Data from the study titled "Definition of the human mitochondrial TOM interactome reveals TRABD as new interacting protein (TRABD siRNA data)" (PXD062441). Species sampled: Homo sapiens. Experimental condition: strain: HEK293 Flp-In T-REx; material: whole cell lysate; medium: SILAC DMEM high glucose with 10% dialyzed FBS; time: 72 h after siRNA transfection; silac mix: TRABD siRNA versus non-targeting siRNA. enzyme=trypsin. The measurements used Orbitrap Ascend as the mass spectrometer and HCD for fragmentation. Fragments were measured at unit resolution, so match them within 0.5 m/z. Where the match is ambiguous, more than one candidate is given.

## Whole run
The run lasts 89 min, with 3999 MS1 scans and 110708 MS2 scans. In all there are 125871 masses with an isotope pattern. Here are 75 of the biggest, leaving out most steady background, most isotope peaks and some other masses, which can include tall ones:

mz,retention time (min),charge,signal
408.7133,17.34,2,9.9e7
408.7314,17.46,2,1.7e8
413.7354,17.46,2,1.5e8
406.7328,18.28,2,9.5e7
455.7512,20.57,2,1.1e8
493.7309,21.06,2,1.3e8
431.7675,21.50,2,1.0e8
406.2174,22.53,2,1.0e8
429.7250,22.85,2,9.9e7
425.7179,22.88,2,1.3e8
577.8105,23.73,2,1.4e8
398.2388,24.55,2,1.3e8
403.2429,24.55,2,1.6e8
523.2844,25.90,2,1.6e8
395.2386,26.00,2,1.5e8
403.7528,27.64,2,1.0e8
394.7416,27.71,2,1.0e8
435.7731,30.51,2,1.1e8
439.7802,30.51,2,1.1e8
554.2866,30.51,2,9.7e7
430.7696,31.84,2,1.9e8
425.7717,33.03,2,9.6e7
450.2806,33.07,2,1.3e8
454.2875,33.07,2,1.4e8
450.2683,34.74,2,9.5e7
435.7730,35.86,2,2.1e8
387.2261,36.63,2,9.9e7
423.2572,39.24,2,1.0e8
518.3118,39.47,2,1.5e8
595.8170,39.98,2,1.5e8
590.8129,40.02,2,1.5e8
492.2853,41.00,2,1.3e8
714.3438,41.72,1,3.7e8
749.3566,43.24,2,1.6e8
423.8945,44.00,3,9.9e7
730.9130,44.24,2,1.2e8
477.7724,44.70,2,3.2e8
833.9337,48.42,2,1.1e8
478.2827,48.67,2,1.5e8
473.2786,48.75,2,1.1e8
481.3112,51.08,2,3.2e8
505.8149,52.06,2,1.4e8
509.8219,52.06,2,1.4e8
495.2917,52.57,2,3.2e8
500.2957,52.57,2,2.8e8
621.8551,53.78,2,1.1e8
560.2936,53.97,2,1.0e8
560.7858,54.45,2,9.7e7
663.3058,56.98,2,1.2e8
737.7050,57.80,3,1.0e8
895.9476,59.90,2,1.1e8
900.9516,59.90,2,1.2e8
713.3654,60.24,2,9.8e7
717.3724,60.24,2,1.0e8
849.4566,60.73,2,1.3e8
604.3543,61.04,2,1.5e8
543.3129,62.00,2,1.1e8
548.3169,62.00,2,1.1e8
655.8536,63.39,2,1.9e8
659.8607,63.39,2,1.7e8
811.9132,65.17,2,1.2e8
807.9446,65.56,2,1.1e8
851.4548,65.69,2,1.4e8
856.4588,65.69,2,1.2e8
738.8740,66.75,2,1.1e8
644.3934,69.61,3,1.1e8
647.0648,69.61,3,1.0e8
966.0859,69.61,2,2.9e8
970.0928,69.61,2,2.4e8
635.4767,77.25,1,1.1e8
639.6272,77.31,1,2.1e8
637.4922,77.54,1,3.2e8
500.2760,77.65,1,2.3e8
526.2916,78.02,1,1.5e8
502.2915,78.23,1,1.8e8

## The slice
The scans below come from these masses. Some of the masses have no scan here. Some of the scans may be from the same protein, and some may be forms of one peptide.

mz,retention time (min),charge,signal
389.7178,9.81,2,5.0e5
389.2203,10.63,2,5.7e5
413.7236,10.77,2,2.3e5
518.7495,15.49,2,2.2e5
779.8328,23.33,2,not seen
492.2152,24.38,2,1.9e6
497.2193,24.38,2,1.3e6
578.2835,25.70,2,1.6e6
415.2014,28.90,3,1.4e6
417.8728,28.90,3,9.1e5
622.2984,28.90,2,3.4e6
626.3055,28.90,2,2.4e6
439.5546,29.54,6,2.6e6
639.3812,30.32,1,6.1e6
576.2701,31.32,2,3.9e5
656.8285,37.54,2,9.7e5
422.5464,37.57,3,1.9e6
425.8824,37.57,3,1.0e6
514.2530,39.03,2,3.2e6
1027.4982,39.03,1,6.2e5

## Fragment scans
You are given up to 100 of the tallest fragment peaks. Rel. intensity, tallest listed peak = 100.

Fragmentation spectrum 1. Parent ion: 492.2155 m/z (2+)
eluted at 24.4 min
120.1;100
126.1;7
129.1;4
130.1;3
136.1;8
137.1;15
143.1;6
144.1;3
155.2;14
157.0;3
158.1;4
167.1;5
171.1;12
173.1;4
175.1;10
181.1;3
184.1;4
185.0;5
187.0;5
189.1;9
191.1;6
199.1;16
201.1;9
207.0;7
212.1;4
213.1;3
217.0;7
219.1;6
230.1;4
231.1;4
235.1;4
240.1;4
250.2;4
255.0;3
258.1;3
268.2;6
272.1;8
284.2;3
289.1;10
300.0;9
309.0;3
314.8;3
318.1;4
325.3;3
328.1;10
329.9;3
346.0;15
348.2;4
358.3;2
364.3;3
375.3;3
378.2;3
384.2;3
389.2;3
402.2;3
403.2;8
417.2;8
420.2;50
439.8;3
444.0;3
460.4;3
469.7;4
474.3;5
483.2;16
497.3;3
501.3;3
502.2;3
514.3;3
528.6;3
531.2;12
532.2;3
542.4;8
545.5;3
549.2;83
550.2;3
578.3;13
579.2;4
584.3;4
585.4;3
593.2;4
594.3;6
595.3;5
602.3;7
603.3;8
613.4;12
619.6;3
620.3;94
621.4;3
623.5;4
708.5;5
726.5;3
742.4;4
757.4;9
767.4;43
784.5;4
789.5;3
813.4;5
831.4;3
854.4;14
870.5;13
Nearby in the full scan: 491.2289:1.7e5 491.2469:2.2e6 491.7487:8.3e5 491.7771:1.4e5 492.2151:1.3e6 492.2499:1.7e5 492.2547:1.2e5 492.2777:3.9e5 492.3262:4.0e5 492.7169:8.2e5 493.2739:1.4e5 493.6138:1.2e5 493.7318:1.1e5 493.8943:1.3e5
Matched peaks:
ion	m/z
imm F	120.1
y1-NH3+	158.1
y1+	175.1
a2+	189.1
b2-H2O+	199.1
b2+	217.0
y2-NH3+	272.1
y2+	289.1
b3-H2O+	346.0
y3-H2O+	402.2
y3-NH3+	403.2
b4-H2O+	417.2
y3+	420.2
parent-H2O++	483.2
y4-H2O+	531.2
y4+	549.2
y4+ M+1	550.2
y5-H2O+	602.3
y5-NH3+	603.3
y5+	620.3
y5+ M+1	621.4
y6+	767.4
y7+	854.4
First choice: ESFAEMNR
Probability correct: 0.99
From: Cytochrome c oxidase subunit 4 isoform 1, mitochondrial (COX4I1, P13073)

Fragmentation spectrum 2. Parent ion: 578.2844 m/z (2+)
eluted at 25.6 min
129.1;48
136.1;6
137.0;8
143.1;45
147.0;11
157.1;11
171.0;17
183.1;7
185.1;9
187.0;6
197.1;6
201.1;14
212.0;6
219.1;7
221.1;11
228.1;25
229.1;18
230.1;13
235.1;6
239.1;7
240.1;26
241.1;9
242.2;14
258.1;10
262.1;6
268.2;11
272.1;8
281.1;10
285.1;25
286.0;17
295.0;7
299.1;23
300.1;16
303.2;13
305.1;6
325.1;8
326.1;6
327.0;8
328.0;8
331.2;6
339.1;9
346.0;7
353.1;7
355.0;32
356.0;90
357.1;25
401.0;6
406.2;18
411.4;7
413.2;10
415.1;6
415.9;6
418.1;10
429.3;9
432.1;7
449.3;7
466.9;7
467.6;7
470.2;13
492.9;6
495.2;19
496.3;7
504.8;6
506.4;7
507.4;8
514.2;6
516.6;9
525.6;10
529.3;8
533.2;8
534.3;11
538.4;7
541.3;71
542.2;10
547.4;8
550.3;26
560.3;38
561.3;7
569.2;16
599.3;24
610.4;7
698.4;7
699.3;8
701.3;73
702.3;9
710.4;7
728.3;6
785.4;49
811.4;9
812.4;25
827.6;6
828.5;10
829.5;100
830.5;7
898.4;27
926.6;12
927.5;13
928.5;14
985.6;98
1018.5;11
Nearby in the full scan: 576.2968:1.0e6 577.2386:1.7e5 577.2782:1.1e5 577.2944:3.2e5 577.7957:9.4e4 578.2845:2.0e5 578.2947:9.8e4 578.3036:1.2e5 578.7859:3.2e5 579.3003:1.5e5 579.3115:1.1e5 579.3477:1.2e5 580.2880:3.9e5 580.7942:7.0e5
Matched peaks:
ion	m/z
a2+	143.1
b2+	171.0
y1+	185.1
b3+	228.1
b4+ or y2-H2O+	327.0
y4+	541.3
y4+ M+1	542.2
parent-H2O++	569.2
y5+	701.3
y5+ M+1	702.3
b8+	811.4
y6-NH3+	812.4
y6+	829.5
y6+ M+1	830.5
y7+	928.5
y8+	985.6
First choice: AVGVQC[+57.0215]PVC[+57.0215]R[+10.0083]
Probability correct: 0.99
From: E3 ubiquitin-protein ligase RNF25 (RNF25, Q96BH1)

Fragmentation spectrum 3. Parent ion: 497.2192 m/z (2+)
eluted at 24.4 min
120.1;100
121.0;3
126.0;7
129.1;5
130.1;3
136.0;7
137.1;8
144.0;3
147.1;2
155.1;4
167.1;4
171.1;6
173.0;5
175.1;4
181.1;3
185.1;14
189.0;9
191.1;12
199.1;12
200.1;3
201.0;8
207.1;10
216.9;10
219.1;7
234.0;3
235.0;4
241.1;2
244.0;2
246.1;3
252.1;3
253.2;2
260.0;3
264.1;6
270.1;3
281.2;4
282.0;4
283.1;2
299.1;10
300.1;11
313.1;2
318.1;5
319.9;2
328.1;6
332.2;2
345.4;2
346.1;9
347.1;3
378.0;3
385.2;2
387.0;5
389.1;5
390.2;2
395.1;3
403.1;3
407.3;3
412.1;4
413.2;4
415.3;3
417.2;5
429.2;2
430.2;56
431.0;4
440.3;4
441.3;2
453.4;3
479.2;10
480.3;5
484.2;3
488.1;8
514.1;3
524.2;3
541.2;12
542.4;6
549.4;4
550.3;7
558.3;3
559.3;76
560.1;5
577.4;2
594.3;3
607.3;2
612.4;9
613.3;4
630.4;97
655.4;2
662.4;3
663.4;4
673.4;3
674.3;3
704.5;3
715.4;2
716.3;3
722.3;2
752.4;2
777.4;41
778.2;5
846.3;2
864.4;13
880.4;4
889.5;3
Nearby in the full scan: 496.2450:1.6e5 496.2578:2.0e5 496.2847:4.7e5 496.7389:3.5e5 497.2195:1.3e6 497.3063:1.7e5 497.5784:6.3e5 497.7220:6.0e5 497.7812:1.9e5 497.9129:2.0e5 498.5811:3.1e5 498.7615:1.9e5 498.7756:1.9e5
Compared with scan 1, this peptide measures about 10.01 Da heavier. The peaks in common include scan 1's b2+. Moved by the same mass: scan 1's y1+ to 185.1, y2+ to 299.1, y3+ to 430.2, y4+ to 559.3, y5+ to 630.4.
Matched peaks:
ion	m/z
imm F	120.1
y1-H2O+	167.1
y1+	185.1
a2+	189.0
b2-H2O+	199.1
b2+	216.9
y2-H2O+	281.2
y2+	299.1
b3-H2O+	346.1
y3-NH3+	413.2
b4-H2O+	417.2
y3+	430.2
parent-H2O++	488.1
y4-H2O+	541.2
y4+	559.3
y4+ M+1	560.1
y5-H2O+	612.4
y5+	630.4
y6+	777.4
y6+ M+1	778.2
y7+	864.4
First choice: ESFAEMNR[+10.0083]
Probability correct: 0.99
From: Cytochrome c oxidase subunit 4 isoform 1, mitochondrial (COX4I1, P13073)

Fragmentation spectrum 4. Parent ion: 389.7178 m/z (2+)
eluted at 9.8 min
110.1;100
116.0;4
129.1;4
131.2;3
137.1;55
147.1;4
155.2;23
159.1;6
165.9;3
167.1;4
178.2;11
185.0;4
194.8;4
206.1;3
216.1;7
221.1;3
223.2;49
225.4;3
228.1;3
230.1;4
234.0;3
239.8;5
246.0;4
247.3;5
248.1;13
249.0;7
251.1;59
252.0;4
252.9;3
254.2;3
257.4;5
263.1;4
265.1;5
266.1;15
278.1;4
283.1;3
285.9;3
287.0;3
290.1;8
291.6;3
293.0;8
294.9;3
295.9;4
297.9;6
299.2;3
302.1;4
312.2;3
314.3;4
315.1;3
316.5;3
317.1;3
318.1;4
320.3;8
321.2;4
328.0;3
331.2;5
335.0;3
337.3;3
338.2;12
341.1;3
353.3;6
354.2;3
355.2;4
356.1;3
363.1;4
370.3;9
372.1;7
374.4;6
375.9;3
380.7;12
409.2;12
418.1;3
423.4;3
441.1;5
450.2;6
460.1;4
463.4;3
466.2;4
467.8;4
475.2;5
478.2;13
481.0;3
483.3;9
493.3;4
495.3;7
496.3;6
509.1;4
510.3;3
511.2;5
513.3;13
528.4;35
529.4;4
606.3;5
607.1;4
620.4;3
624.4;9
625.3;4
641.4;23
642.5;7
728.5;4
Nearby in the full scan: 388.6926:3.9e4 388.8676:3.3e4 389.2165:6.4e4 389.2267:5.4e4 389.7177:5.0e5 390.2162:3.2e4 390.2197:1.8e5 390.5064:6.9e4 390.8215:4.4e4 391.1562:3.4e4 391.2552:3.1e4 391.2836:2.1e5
Matched peaks:
ion	m/z
y1-H2O+	137.1
y1+	155.2
a2+	223.2
b2+	251.1
b3-H2O+	320.3
b3+	338.2
y3-NH3+	353.3
y3+	370.3
parent-H2O++	380.7
b4+	409.2
b5-H2O+	478.2
y5+	528.4
y5+ M+1	529.4
b6-H2O+	606.3
b6+	624.4
b6+ M+1	625.3
y6+	641.4
y6+ M+1	642.5
First choice: HLSASQK[+8.0142]
Probability correct: 0.99
From: Cytochrome c oxidase subunit 4 isoform 1, mitochondrial (COX4I1, P13073)

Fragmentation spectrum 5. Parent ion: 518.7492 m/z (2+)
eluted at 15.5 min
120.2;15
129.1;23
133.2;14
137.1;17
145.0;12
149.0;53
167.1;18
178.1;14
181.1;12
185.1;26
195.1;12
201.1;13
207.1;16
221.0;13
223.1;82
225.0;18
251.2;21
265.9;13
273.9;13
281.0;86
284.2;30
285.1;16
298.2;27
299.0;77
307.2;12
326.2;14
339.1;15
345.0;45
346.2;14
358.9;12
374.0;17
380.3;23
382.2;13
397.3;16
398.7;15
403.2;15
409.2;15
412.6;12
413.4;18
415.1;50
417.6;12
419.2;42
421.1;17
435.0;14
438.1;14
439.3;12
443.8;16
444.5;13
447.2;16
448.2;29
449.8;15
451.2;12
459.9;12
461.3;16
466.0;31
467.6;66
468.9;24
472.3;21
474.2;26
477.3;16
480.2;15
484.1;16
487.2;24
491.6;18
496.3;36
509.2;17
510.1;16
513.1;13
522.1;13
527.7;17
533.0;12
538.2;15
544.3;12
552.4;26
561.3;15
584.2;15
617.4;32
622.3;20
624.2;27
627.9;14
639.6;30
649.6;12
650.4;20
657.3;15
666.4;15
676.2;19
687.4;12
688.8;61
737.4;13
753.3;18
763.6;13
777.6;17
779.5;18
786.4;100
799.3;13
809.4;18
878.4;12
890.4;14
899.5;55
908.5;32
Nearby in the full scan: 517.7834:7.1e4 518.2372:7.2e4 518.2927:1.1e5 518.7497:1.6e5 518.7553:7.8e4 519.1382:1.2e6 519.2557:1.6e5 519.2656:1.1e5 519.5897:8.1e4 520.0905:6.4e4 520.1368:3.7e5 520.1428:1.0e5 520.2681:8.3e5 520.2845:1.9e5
Matched peaks:
ion	m/z
y1-H2O+	167.1
y1+	185.1
a2+	223.1
b2+	251.2
y2+	284.2
b4+	509.2
b5+	624.2
y5+	657.3
b6+	753.3
y6+	786.4
y7+	899.5
First choice: HIEEDEVR[+10.0083]
Probability correct: 0.99
From: Syntaxin-3 (STX3, Q13277)

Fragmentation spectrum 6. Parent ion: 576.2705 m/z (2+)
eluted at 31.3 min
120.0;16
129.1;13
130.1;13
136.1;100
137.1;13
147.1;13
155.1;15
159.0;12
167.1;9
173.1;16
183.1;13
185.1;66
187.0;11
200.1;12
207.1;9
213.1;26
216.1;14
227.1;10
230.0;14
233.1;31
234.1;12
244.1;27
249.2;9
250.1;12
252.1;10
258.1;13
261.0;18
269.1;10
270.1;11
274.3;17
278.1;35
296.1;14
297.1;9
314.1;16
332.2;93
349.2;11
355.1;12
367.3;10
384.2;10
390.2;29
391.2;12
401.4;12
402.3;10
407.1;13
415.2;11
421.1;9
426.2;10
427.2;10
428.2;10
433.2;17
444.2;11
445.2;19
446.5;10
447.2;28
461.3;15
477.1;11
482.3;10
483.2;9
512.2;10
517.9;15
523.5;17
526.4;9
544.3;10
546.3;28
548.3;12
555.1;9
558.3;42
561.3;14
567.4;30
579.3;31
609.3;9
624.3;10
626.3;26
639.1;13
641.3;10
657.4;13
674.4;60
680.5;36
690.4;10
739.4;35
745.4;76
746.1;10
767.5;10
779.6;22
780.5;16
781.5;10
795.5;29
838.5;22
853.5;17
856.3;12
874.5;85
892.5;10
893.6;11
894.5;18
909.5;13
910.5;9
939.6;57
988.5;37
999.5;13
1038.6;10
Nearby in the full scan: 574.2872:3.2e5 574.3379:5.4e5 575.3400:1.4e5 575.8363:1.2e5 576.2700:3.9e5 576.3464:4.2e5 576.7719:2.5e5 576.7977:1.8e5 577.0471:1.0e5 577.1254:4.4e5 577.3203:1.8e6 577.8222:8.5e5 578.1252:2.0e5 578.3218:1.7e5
Matched peaks:
ion	m/z
imm F	120.0
y1+	185.1
a2+	250.1
b2-NH3+	261.0
b2+	278.1
y2+	332.2
b3-NH3+	390.2
b3+	407.1
y3+	447.2
y4+	546.3
parent-H2O++	567.4
y5+	674.4
y6+	745.4
y7+	874.5
y8+	988.5
First choice: YNEAQVDFR[+10.0083]
Probability correct: 0.99
From: Syntaxin-3 (STX3, Q13277)

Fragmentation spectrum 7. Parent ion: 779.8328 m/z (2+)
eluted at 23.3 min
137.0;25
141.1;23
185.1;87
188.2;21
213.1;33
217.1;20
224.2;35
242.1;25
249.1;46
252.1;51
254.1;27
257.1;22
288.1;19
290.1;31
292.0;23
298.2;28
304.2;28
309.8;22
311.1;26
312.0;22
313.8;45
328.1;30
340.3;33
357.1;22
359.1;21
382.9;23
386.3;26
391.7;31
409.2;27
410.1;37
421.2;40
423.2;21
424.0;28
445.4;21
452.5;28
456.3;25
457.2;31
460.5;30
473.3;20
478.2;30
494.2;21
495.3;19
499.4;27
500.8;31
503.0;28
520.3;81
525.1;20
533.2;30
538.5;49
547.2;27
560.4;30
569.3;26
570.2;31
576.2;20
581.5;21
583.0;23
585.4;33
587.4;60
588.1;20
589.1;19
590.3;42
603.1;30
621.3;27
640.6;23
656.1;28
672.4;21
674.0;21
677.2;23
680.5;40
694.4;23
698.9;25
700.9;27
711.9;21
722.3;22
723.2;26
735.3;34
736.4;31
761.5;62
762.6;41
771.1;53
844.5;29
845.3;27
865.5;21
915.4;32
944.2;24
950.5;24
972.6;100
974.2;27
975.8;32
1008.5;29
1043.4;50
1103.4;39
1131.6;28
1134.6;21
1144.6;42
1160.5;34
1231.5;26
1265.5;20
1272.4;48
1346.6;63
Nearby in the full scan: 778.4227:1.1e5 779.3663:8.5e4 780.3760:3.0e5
Matched peaks:
ion	m/z
y1-H2O+	137.0
a2+	185.1
b2+	213.1
y2+	252.1
b3+	328.1
y4+	410.1
y7++	423.2
b5+	456.3
y5+	570.2
b6+	585.4
y12++	674.0
parent-H2O++	771.1
y8+	974.2
y9+	1103.4
b10-H2O+	1131.6
y10+	1160.5
y11+	1231.5
y12+	1346.6
First choice: LVDAGEEC[+57.0215]DC[+57.0215]GTPK[+8.0142]
Probability correct: 0.99
From: Disintegrin and metalloproteinase domain-containing protein 9 (ADAM9, Q13443)

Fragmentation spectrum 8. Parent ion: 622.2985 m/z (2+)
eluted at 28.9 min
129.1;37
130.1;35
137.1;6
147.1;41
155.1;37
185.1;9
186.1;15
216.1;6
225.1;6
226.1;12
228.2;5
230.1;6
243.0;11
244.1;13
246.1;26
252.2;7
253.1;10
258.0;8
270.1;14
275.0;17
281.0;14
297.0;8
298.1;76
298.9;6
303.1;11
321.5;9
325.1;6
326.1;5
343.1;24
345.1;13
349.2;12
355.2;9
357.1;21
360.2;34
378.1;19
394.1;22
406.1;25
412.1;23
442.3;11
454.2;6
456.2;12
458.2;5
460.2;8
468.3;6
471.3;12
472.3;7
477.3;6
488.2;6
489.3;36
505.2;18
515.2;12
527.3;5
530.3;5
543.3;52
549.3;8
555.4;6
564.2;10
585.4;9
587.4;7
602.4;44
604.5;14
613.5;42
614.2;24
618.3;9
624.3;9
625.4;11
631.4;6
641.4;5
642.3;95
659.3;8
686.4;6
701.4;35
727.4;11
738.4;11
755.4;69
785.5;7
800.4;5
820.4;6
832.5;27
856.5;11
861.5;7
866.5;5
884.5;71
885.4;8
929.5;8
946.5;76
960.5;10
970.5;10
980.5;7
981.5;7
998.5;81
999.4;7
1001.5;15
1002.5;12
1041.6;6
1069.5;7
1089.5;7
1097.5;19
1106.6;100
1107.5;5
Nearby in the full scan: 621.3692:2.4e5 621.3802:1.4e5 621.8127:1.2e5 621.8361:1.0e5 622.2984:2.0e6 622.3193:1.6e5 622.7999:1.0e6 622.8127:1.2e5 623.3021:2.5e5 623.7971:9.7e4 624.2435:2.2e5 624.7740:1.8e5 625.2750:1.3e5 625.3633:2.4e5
Matched peaks:
ion	m/z
y1-H2O+	129.1
y1+	147.1
y2-H2O+	228.2
y2+	246.1
a2+	270.1
b2+	298.1
y3+	360.2
b3-H2O+	394.1
b3+	412.1
y4-H2O+	471.3
y4+	489.3
a4+	515.2
b4+	543.3
b9++	549.3
y5-NH3+	585.4
y5+	602.4
parent-H2O++	613.5
b5-H2O+	624.3
b5+	642.3
y6+	701.4
a6+	727.4
b6-NH3+	738.4
b6+	755.4
y7+	832.5
b7-H2O+	866.5
b7+	884.5
b7+ M+1	885.4
y8-NH3+	929.5
y8+	946.5
b8-H2O+	980.5
b8+	998.5
b8+ M+1	999.4
a9+	1069.5
y9-NH3+	1089.5
b9+	1097.5
y9+	1106.6
y9+ M+1	1107.5
First choice: HC[+57.0215]NMVLENVK
Probability correct: 0.99
From: Small nuclear ribonucleoprotein Sm D2 (SNRPD2, P62316)

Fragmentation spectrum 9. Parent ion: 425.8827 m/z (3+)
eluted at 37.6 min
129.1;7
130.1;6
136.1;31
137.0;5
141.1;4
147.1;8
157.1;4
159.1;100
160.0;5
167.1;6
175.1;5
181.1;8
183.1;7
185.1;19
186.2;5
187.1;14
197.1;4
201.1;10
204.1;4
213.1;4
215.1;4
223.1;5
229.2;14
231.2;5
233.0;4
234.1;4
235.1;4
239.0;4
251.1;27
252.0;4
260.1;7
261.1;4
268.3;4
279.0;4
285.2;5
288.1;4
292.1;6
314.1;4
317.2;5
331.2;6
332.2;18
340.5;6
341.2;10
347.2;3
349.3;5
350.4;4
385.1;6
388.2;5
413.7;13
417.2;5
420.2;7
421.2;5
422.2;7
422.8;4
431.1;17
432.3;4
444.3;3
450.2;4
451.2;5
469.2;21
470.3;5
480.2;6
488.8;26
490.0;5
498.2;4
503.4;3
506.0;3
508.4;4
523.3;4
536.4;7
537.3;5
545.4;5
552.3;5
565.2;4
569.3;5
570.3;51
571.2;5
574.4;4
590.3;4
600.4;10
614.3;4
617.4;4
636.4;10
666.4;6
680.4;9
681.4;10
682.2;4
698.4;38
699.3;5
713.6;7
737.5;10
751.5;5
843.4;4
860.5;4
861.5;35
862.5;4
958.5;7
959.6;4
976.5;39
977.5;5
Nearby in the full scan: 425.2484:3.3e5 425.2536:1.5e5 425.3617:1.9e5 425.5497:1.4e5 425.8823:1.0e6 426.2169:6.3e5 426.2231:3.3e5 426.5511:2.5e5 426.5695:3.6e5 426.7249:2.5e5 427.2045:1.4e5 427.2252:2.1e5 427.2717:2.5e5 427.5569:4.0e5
Matched peaks:
ion	m/z
imm Y	136.1
a2+	159.1
y1+	185.1
b2+	187.1
y2+	332.2
y6++	431.1
y3+	469.2
y3+ M+1	470.3
y7++	488.8
y4-H2O+	552.3
y4+	570.3
y4+ M+1	571.2
y5-H2O+	680.4
y5-NH3+	681.4
y5-NH3+ M+1	682.2
y5+	698.4
y5+ M+1	699.3
y6+	861.5
y6+ M+1	862.5
y7+	976.5
y7+ M+1	977.5
First choice: SVIDYQTHFR[+10.0083]
Probability correct: 0.99
From: Transmembrane emp24 domain-containing protein 7 (TMED7, Q9Y3B3) (or a close relative)

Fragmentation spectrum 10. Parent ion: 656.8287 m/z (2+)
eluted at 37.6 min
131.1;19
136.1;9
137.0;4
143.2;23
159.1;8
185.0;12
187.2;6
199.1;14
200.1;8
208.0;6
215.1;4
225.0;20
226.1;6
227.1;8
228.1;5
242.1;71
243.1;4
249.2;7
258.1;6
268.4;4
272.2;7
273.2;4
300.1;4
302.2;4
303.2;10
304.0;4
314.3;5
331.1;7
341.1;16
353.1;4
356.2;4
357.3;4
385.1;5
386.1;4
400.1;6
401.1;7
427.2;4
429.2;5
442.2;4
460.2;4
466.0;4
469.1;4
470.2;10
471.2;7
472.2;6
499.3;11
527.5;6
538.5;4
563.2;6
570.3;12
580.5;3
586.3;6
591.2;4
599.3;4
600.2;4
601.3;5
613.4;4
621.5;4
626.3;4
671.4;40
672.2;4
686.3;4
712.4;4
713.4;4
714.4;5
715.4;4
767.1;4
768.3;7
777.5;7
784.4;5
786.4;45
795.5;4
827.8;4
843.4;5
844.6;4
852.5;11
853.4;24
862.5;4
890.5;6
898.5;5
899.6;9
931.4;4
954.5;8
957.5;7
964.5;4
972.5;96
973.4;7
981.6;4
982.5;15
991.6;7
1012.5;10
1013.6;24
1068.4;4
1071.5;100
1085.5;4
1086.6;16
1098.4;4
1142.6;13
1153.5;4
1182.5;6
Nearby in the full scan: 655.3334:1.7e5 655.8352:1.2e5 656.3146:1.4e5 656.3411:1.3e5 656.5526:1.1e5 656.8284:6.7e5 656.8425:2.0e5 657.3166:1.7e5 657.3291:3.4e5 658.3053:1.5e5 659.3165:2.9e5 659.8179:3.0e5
Matched peaks:
ion	m/z
imm W	159.1
y1+	185.0
b2-NH3+	225.0
b2+	242.1
y2+	314.3
b3+	341.1
y3+	442.2
y4+	499.3
y5+	570.3
y6+	671.4
y6+ M+1	672.2
y7-H2O+	768.3
y7+	786.4
a8+	843.4
b8-H2O+	853.4
y8-H2O+	954.5
y8+	972.5
y8+ M+1	973.4
b9-H2O+	981.6
b9-NH3+	982.5
y9+	1071.5
y10-NH3+	1182.5
First choice: LQVWDTAGQER[+10.0083]
Probability correct: 0.99
From: Ras-related protein Rab-13 (RAB13, P51153)

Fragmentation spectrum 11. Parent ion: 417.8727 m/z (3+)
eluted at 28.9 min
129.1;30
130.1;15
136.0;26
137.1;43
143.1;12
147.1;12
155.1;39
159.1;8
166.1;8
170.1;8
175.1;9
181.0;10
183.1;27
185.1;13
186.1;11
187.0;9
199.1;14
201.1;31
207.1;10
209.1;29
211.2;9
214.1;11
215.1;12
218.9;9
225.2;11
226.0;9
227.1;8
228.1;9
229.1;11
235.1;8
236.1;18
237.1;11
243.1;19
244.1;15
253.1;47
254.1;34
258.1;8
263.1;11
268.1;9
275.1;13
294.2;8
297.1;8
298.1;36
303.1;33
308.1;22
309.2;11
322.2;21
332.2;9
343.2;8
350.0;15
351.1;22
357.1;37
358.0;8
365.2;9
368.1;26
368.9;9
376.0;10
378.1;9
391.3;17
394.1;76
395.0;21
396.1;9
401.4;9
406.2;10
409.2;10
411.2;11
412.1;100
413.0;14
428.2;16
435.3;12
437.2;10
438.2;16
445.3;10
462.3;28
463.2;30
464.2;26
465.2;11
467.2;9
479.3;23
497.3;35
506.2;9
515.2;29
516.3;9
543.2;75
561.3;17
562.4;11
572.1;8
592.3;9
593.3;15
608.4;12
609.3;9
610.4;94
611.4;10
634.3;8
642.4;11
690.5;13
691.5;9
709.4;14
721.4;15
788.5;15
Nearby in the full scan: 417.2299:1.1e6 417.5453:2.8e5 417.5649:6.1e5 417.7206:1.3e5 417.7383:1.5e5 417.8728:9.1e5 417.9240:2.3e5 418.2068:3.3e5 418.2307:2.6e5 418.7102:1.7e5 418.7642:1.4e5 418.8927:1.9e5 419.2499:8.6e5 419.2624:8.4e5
Against scan 8, the neutral mass is about 8.01 Da heavier. Shared peaks include scan 8's b2+ and b4+. Shifted by that mass: scan 8's y1+ to 155.1, y4+ to 497.3, y5+ to 610.4, y6+ to 709.4.
Matched peaks:
ion	m/z
y1-H2O+	137.1
y1+	155.1
b2+	298.1
b3-H2O+	394.1
b3-H2O+ M+1	395.0
y4+	497.3
b4+	543.2
y5+	610.4
y5+ M+1	611.4
y6+	709.4
First choice: HC[+57.0215]NMVLENVK[+8.0142]
Probability correct: 0.99
From: Small nuclear ribonucleoprotein Sm D2 (SNRPD2, P62316)

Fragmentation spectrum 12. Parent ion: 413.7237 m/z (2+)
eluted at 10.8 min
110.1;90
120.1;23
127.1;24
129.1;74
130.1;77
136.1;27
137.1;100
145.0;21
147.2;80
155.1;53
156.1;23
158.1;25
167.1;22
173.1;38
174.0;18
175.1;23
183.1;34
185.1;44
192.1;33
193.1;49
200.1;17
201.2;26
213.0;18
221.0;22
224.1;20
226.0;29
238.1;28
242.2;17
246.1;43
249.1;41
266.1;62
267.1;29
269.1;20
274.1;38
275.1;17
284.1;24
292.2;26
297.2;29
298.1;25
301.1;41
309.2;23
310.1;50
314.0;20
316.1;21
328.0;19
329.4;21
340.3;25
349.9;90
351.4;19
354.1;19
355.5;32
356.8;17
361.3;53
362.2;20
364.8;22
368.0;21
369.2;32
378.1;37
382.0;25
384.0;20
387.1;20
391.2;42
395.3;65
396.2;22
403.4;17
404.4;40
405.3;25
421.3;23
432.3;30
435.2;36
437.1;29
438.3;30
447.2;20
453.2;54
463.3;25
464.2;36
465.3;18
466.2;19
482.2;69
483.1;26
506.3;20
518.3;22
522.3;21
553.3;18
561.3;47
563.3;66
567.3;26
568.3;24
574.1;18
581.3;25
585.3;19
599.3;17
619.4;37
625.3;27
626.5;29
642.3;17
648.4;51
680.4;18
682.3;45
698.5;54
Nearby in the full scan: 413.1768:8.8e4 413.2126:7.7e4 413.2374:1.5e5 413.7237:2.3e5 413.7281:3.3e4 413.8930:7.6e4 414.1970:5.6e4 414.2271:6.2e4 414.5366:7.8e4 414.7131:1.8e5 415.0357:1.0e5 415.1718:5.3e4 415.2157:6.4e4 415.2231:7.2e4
Matched peaks:
ion	m/z
imm H	110.1
b1+	129.1
y1+	147.2
a2+	238.1
y2+	246.1
b2+	266.1
y6++	349.9
b3+	395.3
b3+ M+1	396.2
y4+	432.3
b4+	482.2
b4+ M+1	483.1
y5+	561.3
b5+	581.3
b6+ or y6-H2O+	680.4
y6+	698.5
First choice: [+57.0215]-AHESVVK
Probability correct: 0.45
Runners-up: AH[+57.0215]ESVVK (prob. 0.45)
From: Cytochrome c oxidase subunit 4 isoform 1, mitochondrial (COX4I1, P13073)

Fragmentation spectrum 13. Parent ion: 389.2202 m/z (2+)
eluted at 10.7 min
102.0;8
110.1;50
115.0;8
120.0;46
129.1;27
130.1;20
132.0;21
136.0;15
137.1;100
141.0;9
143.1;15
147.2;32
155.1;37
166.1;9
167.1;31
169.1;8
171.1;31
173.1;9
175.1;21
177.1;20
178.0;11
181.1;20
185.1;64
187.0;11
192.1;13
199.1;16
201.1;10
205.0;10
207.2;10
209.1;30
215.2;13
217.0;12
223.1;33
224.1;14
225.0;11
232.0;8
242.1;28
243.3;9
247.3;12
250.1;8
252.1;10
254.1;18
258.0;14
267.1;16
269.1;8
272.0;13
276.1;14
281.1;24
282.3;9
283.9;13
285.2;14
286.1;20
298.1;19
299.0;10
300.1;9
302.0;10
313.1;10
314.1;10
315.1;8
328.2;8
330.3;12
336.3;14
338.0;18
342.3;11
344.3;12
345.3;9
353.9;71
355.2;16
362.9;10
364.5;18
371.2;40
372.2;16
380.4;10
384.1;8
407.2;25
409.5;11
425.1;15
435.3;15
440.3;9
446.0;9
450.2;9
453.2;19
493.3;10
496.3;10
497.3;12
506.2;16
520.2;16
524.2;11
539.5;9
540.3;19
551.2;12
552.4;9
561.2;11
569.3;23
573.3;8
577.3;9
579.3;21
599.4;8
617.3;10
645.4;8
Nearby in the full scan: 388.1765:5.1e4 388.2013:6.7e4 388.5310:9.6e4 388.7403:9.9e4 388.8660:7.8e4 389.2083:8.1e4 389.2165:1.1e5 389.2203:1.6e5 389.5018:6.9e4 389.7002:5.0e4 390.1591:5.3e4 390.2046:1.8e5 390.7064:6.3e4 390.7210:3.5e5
Matched peaks:
ion	m/z
imm H	110.1
y1-H2O+	137.1
y1+	155.1
a2+	181.1
b2+	209.1
y2+	254.1
b3+	338.0
y6++	353.9
parent-H2O++	380.4
b4+	425.1
y4+	440.3
b5+	524.2
y5+	569.3
First choice: AHESVVK[+8.0142]
Probability correct: 0.99
From: Cytochrome c oxidase subunit 4 isoform 1, mitochondrial (COX4I1, P13073)

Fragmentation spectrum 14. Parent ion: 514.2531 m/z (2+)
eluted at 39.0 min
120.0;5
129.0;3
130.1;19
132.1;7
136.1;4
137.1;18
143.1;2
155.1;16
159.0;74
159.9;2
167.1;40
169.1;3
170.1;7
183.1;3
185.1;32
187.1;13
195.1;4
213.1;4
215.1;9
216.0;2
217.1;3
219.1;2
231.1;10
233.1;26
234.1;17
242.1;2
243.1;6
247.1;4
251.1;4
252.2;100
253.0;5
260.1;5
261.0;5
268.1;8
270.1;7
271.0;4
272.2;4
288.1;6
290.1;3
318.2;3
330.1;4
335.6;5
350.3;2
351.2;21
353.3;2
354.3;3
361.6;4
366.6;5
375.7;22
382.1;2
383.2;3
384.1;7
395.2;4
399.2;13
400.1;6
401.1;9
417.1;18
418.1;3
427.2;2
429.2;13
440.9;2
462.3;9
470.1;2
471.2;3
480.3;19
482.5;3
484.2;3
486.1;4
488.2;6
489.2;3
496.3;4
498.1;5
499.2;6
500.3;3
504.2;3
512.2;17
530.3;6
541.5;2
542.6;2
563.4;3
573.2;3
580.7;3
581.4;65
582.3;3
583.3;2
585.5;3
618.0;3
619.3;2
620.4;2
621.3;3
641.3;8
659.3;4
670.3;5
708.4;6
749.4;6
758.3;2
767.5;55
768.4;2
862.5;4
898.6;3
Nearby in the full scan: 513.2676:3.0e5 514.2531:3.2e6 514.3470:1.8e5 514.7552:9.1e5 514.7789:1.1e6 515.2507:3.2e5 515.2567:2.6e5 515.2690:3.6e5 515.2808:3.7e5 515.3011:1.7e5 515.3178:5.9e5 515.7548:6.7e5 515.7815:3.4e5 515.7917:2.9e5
Matched peaks:
ion	m/z
y1-H2O+	137.1
y1+	155.1
imm W	159.0
a2+	233.1
b2-H2O+	243.1
y2+	252.2
y3+	351.2
b3-H2O+	429.2
y4-H2O+	462.3
y4+	480.3
b4-H2O+	530.3
y5-H2O+	563.4
y5+	581.4
y5+ M+1	582.3
b5-H2O+	659.3
y6-H2O+	749.4
b6-H2O+	758.3
y6+	767.5
y6+ M+1	768.4
First choice: EMWTEVPK[+8.0142]
Probability correct: 0.99
From: Small nuclear ribonucleoprotein Sm D2 (SNRPD2, P62316)

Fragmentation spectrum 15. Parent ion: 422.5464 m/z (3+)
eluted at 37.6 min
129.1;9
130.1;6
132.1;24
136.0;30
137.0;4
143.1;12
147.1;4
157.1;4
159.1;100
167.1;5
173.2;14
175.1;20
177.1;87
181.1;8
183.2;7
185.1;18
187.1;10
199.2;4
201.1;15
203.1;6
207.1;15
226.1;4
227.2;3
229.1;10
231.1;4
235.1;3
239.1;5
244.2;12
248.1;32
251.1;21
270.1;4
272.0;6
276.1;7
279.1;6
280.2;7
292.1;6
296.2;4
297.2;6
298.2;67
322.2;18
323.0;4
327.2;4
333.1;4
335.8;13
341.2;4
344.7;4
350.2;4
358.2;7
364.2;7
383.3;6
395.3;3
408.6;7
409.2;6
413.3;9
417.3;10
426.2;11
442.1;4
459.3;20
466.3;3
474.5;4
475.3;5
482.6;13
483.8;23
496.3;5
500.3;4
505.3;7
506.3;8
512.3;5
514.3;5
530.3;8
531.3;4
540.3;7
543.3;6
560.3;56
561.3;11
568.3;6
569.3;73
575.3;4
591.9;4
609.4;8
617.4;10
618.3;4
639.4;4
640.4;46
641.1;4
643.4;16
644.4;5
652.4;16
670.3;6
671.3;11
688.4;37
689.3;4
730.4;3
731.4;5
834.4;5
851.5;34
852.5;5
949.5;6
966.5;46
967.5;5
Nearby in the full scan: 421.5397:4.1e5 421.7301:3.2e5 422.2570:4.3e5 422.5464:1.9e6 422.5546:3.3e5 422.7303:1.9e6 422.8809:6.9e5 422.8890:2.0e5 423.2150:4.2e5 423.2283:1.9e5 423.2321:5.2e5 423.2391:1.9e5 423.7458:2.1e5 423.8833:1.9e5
Compared with scan 9, this peptide measures about 10.01 Da lighter. The peaks in common include that scan's b2+. Moved by the same mass: scan 9's y1+ to 175.1, y2+ to 322.2, y3+ to 459.3, y4+ to 560.3, y5+ to 688.4.
Matched peaks:
ion	m/z
imm Y	136.0
y1-H2O+	157.1
a2+	159.1
y1+	175.1
b2+	187.1
y2+	322.2
y5-H2O++	335.8
y6++	426.2
y3+	459.3
y7++	483.8
y8++	540.3
y4-NH3+	543.3
y4+	560.3
y4+ M+1	561.3
y5-NH3+	671.3
y5+	688.4
y6+	851.5
y6+ M+1	852.5
y7+	966.5
y7+ M+1	967.5
First choice: SVIDYQTHFR
Probability correct: 0.99
From: Transmembrane emp24 domain-containing protein 7 (TMED7, Q9Y3B3) (or a close relative)

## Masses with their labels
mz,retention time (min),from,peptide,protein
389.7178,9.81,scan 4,HLSASQK[+8.0142],COX4I1
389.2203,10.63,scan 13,AHESVVK[+8.0142],COX4I1
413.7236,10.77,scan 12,[+57.0215]-AHESVVK (site uncertain),COX4I1
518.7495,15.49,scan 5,HIEEDEVR[+10.0083],STX3
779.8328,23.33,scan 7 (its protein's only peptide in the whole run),LVDAGEEC[+57.0215]DC[+57.0215]GTPK[+8.0142],ADAM9 (rests on one peptide)
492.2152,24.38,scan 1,ESFAEMNR,COX4I1
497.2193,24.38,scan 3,ESFAEMNR[+10.0083],COX4I1
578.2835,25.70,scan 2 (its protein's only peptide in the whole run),AVGVQC[+57.0215]PVC[+57.0215]R[+10.0083],RNF25 (rests on one peptide)
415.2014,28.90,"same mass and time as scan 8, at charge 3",HC[+57.0215]NMVLENVK,SNRPD2
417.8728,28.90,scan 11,HC[+57.0215]NMVLENVK[+8.0142],SNRPD2
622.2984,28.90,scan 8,HC[+57.0215]NMVLENVK,SNRPD2
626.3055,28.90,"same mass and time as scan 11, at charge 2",HC[+57.0215]NMVLENVK[+8.0142],SNRPD2
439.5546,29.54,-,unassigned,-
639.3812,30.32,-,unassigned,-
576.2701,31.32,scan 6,YNEAQVDFR[+10.0083],STX3
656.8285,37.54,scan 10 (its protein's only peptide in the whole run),LQVWDTAGQER[+10.0083],RAB13 (rests on one peptide)
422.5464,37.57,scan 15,SVIDYQTHFR,TMED7 (or a close relative)
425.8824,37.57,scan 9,SVIDYQTHFR[+10.0083],TMED7 (or a close relative)
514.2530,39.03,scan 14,EMWTEVPK[+8.0142],SNRPD2
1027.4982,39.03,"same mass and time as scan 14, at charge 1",EMWTEVPK[+8.0142],SNRPD2

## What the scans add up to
- Scans 1, 3, 4, 12 and 13: 3 peptides of Cytochrome c oxidase subunit 4 isoform 1, mitochondrial (COX4I1, P13073). These scans cover residues 23-29, 54-60 and 88-95 of its 169 residues.
- Scans 5 and 6: 2 peptides of Syntaxin-3 (STX3, Q13277). These scans cover residues 101-108 and 134-142 of its 289 residues.
- Scans 8, 11 and 14: 2 peptides of Small nuclear ribonucleoprotein Sm D2 (SNRPD2, P62316). These scans cover residues 62-79 of its 118 residues.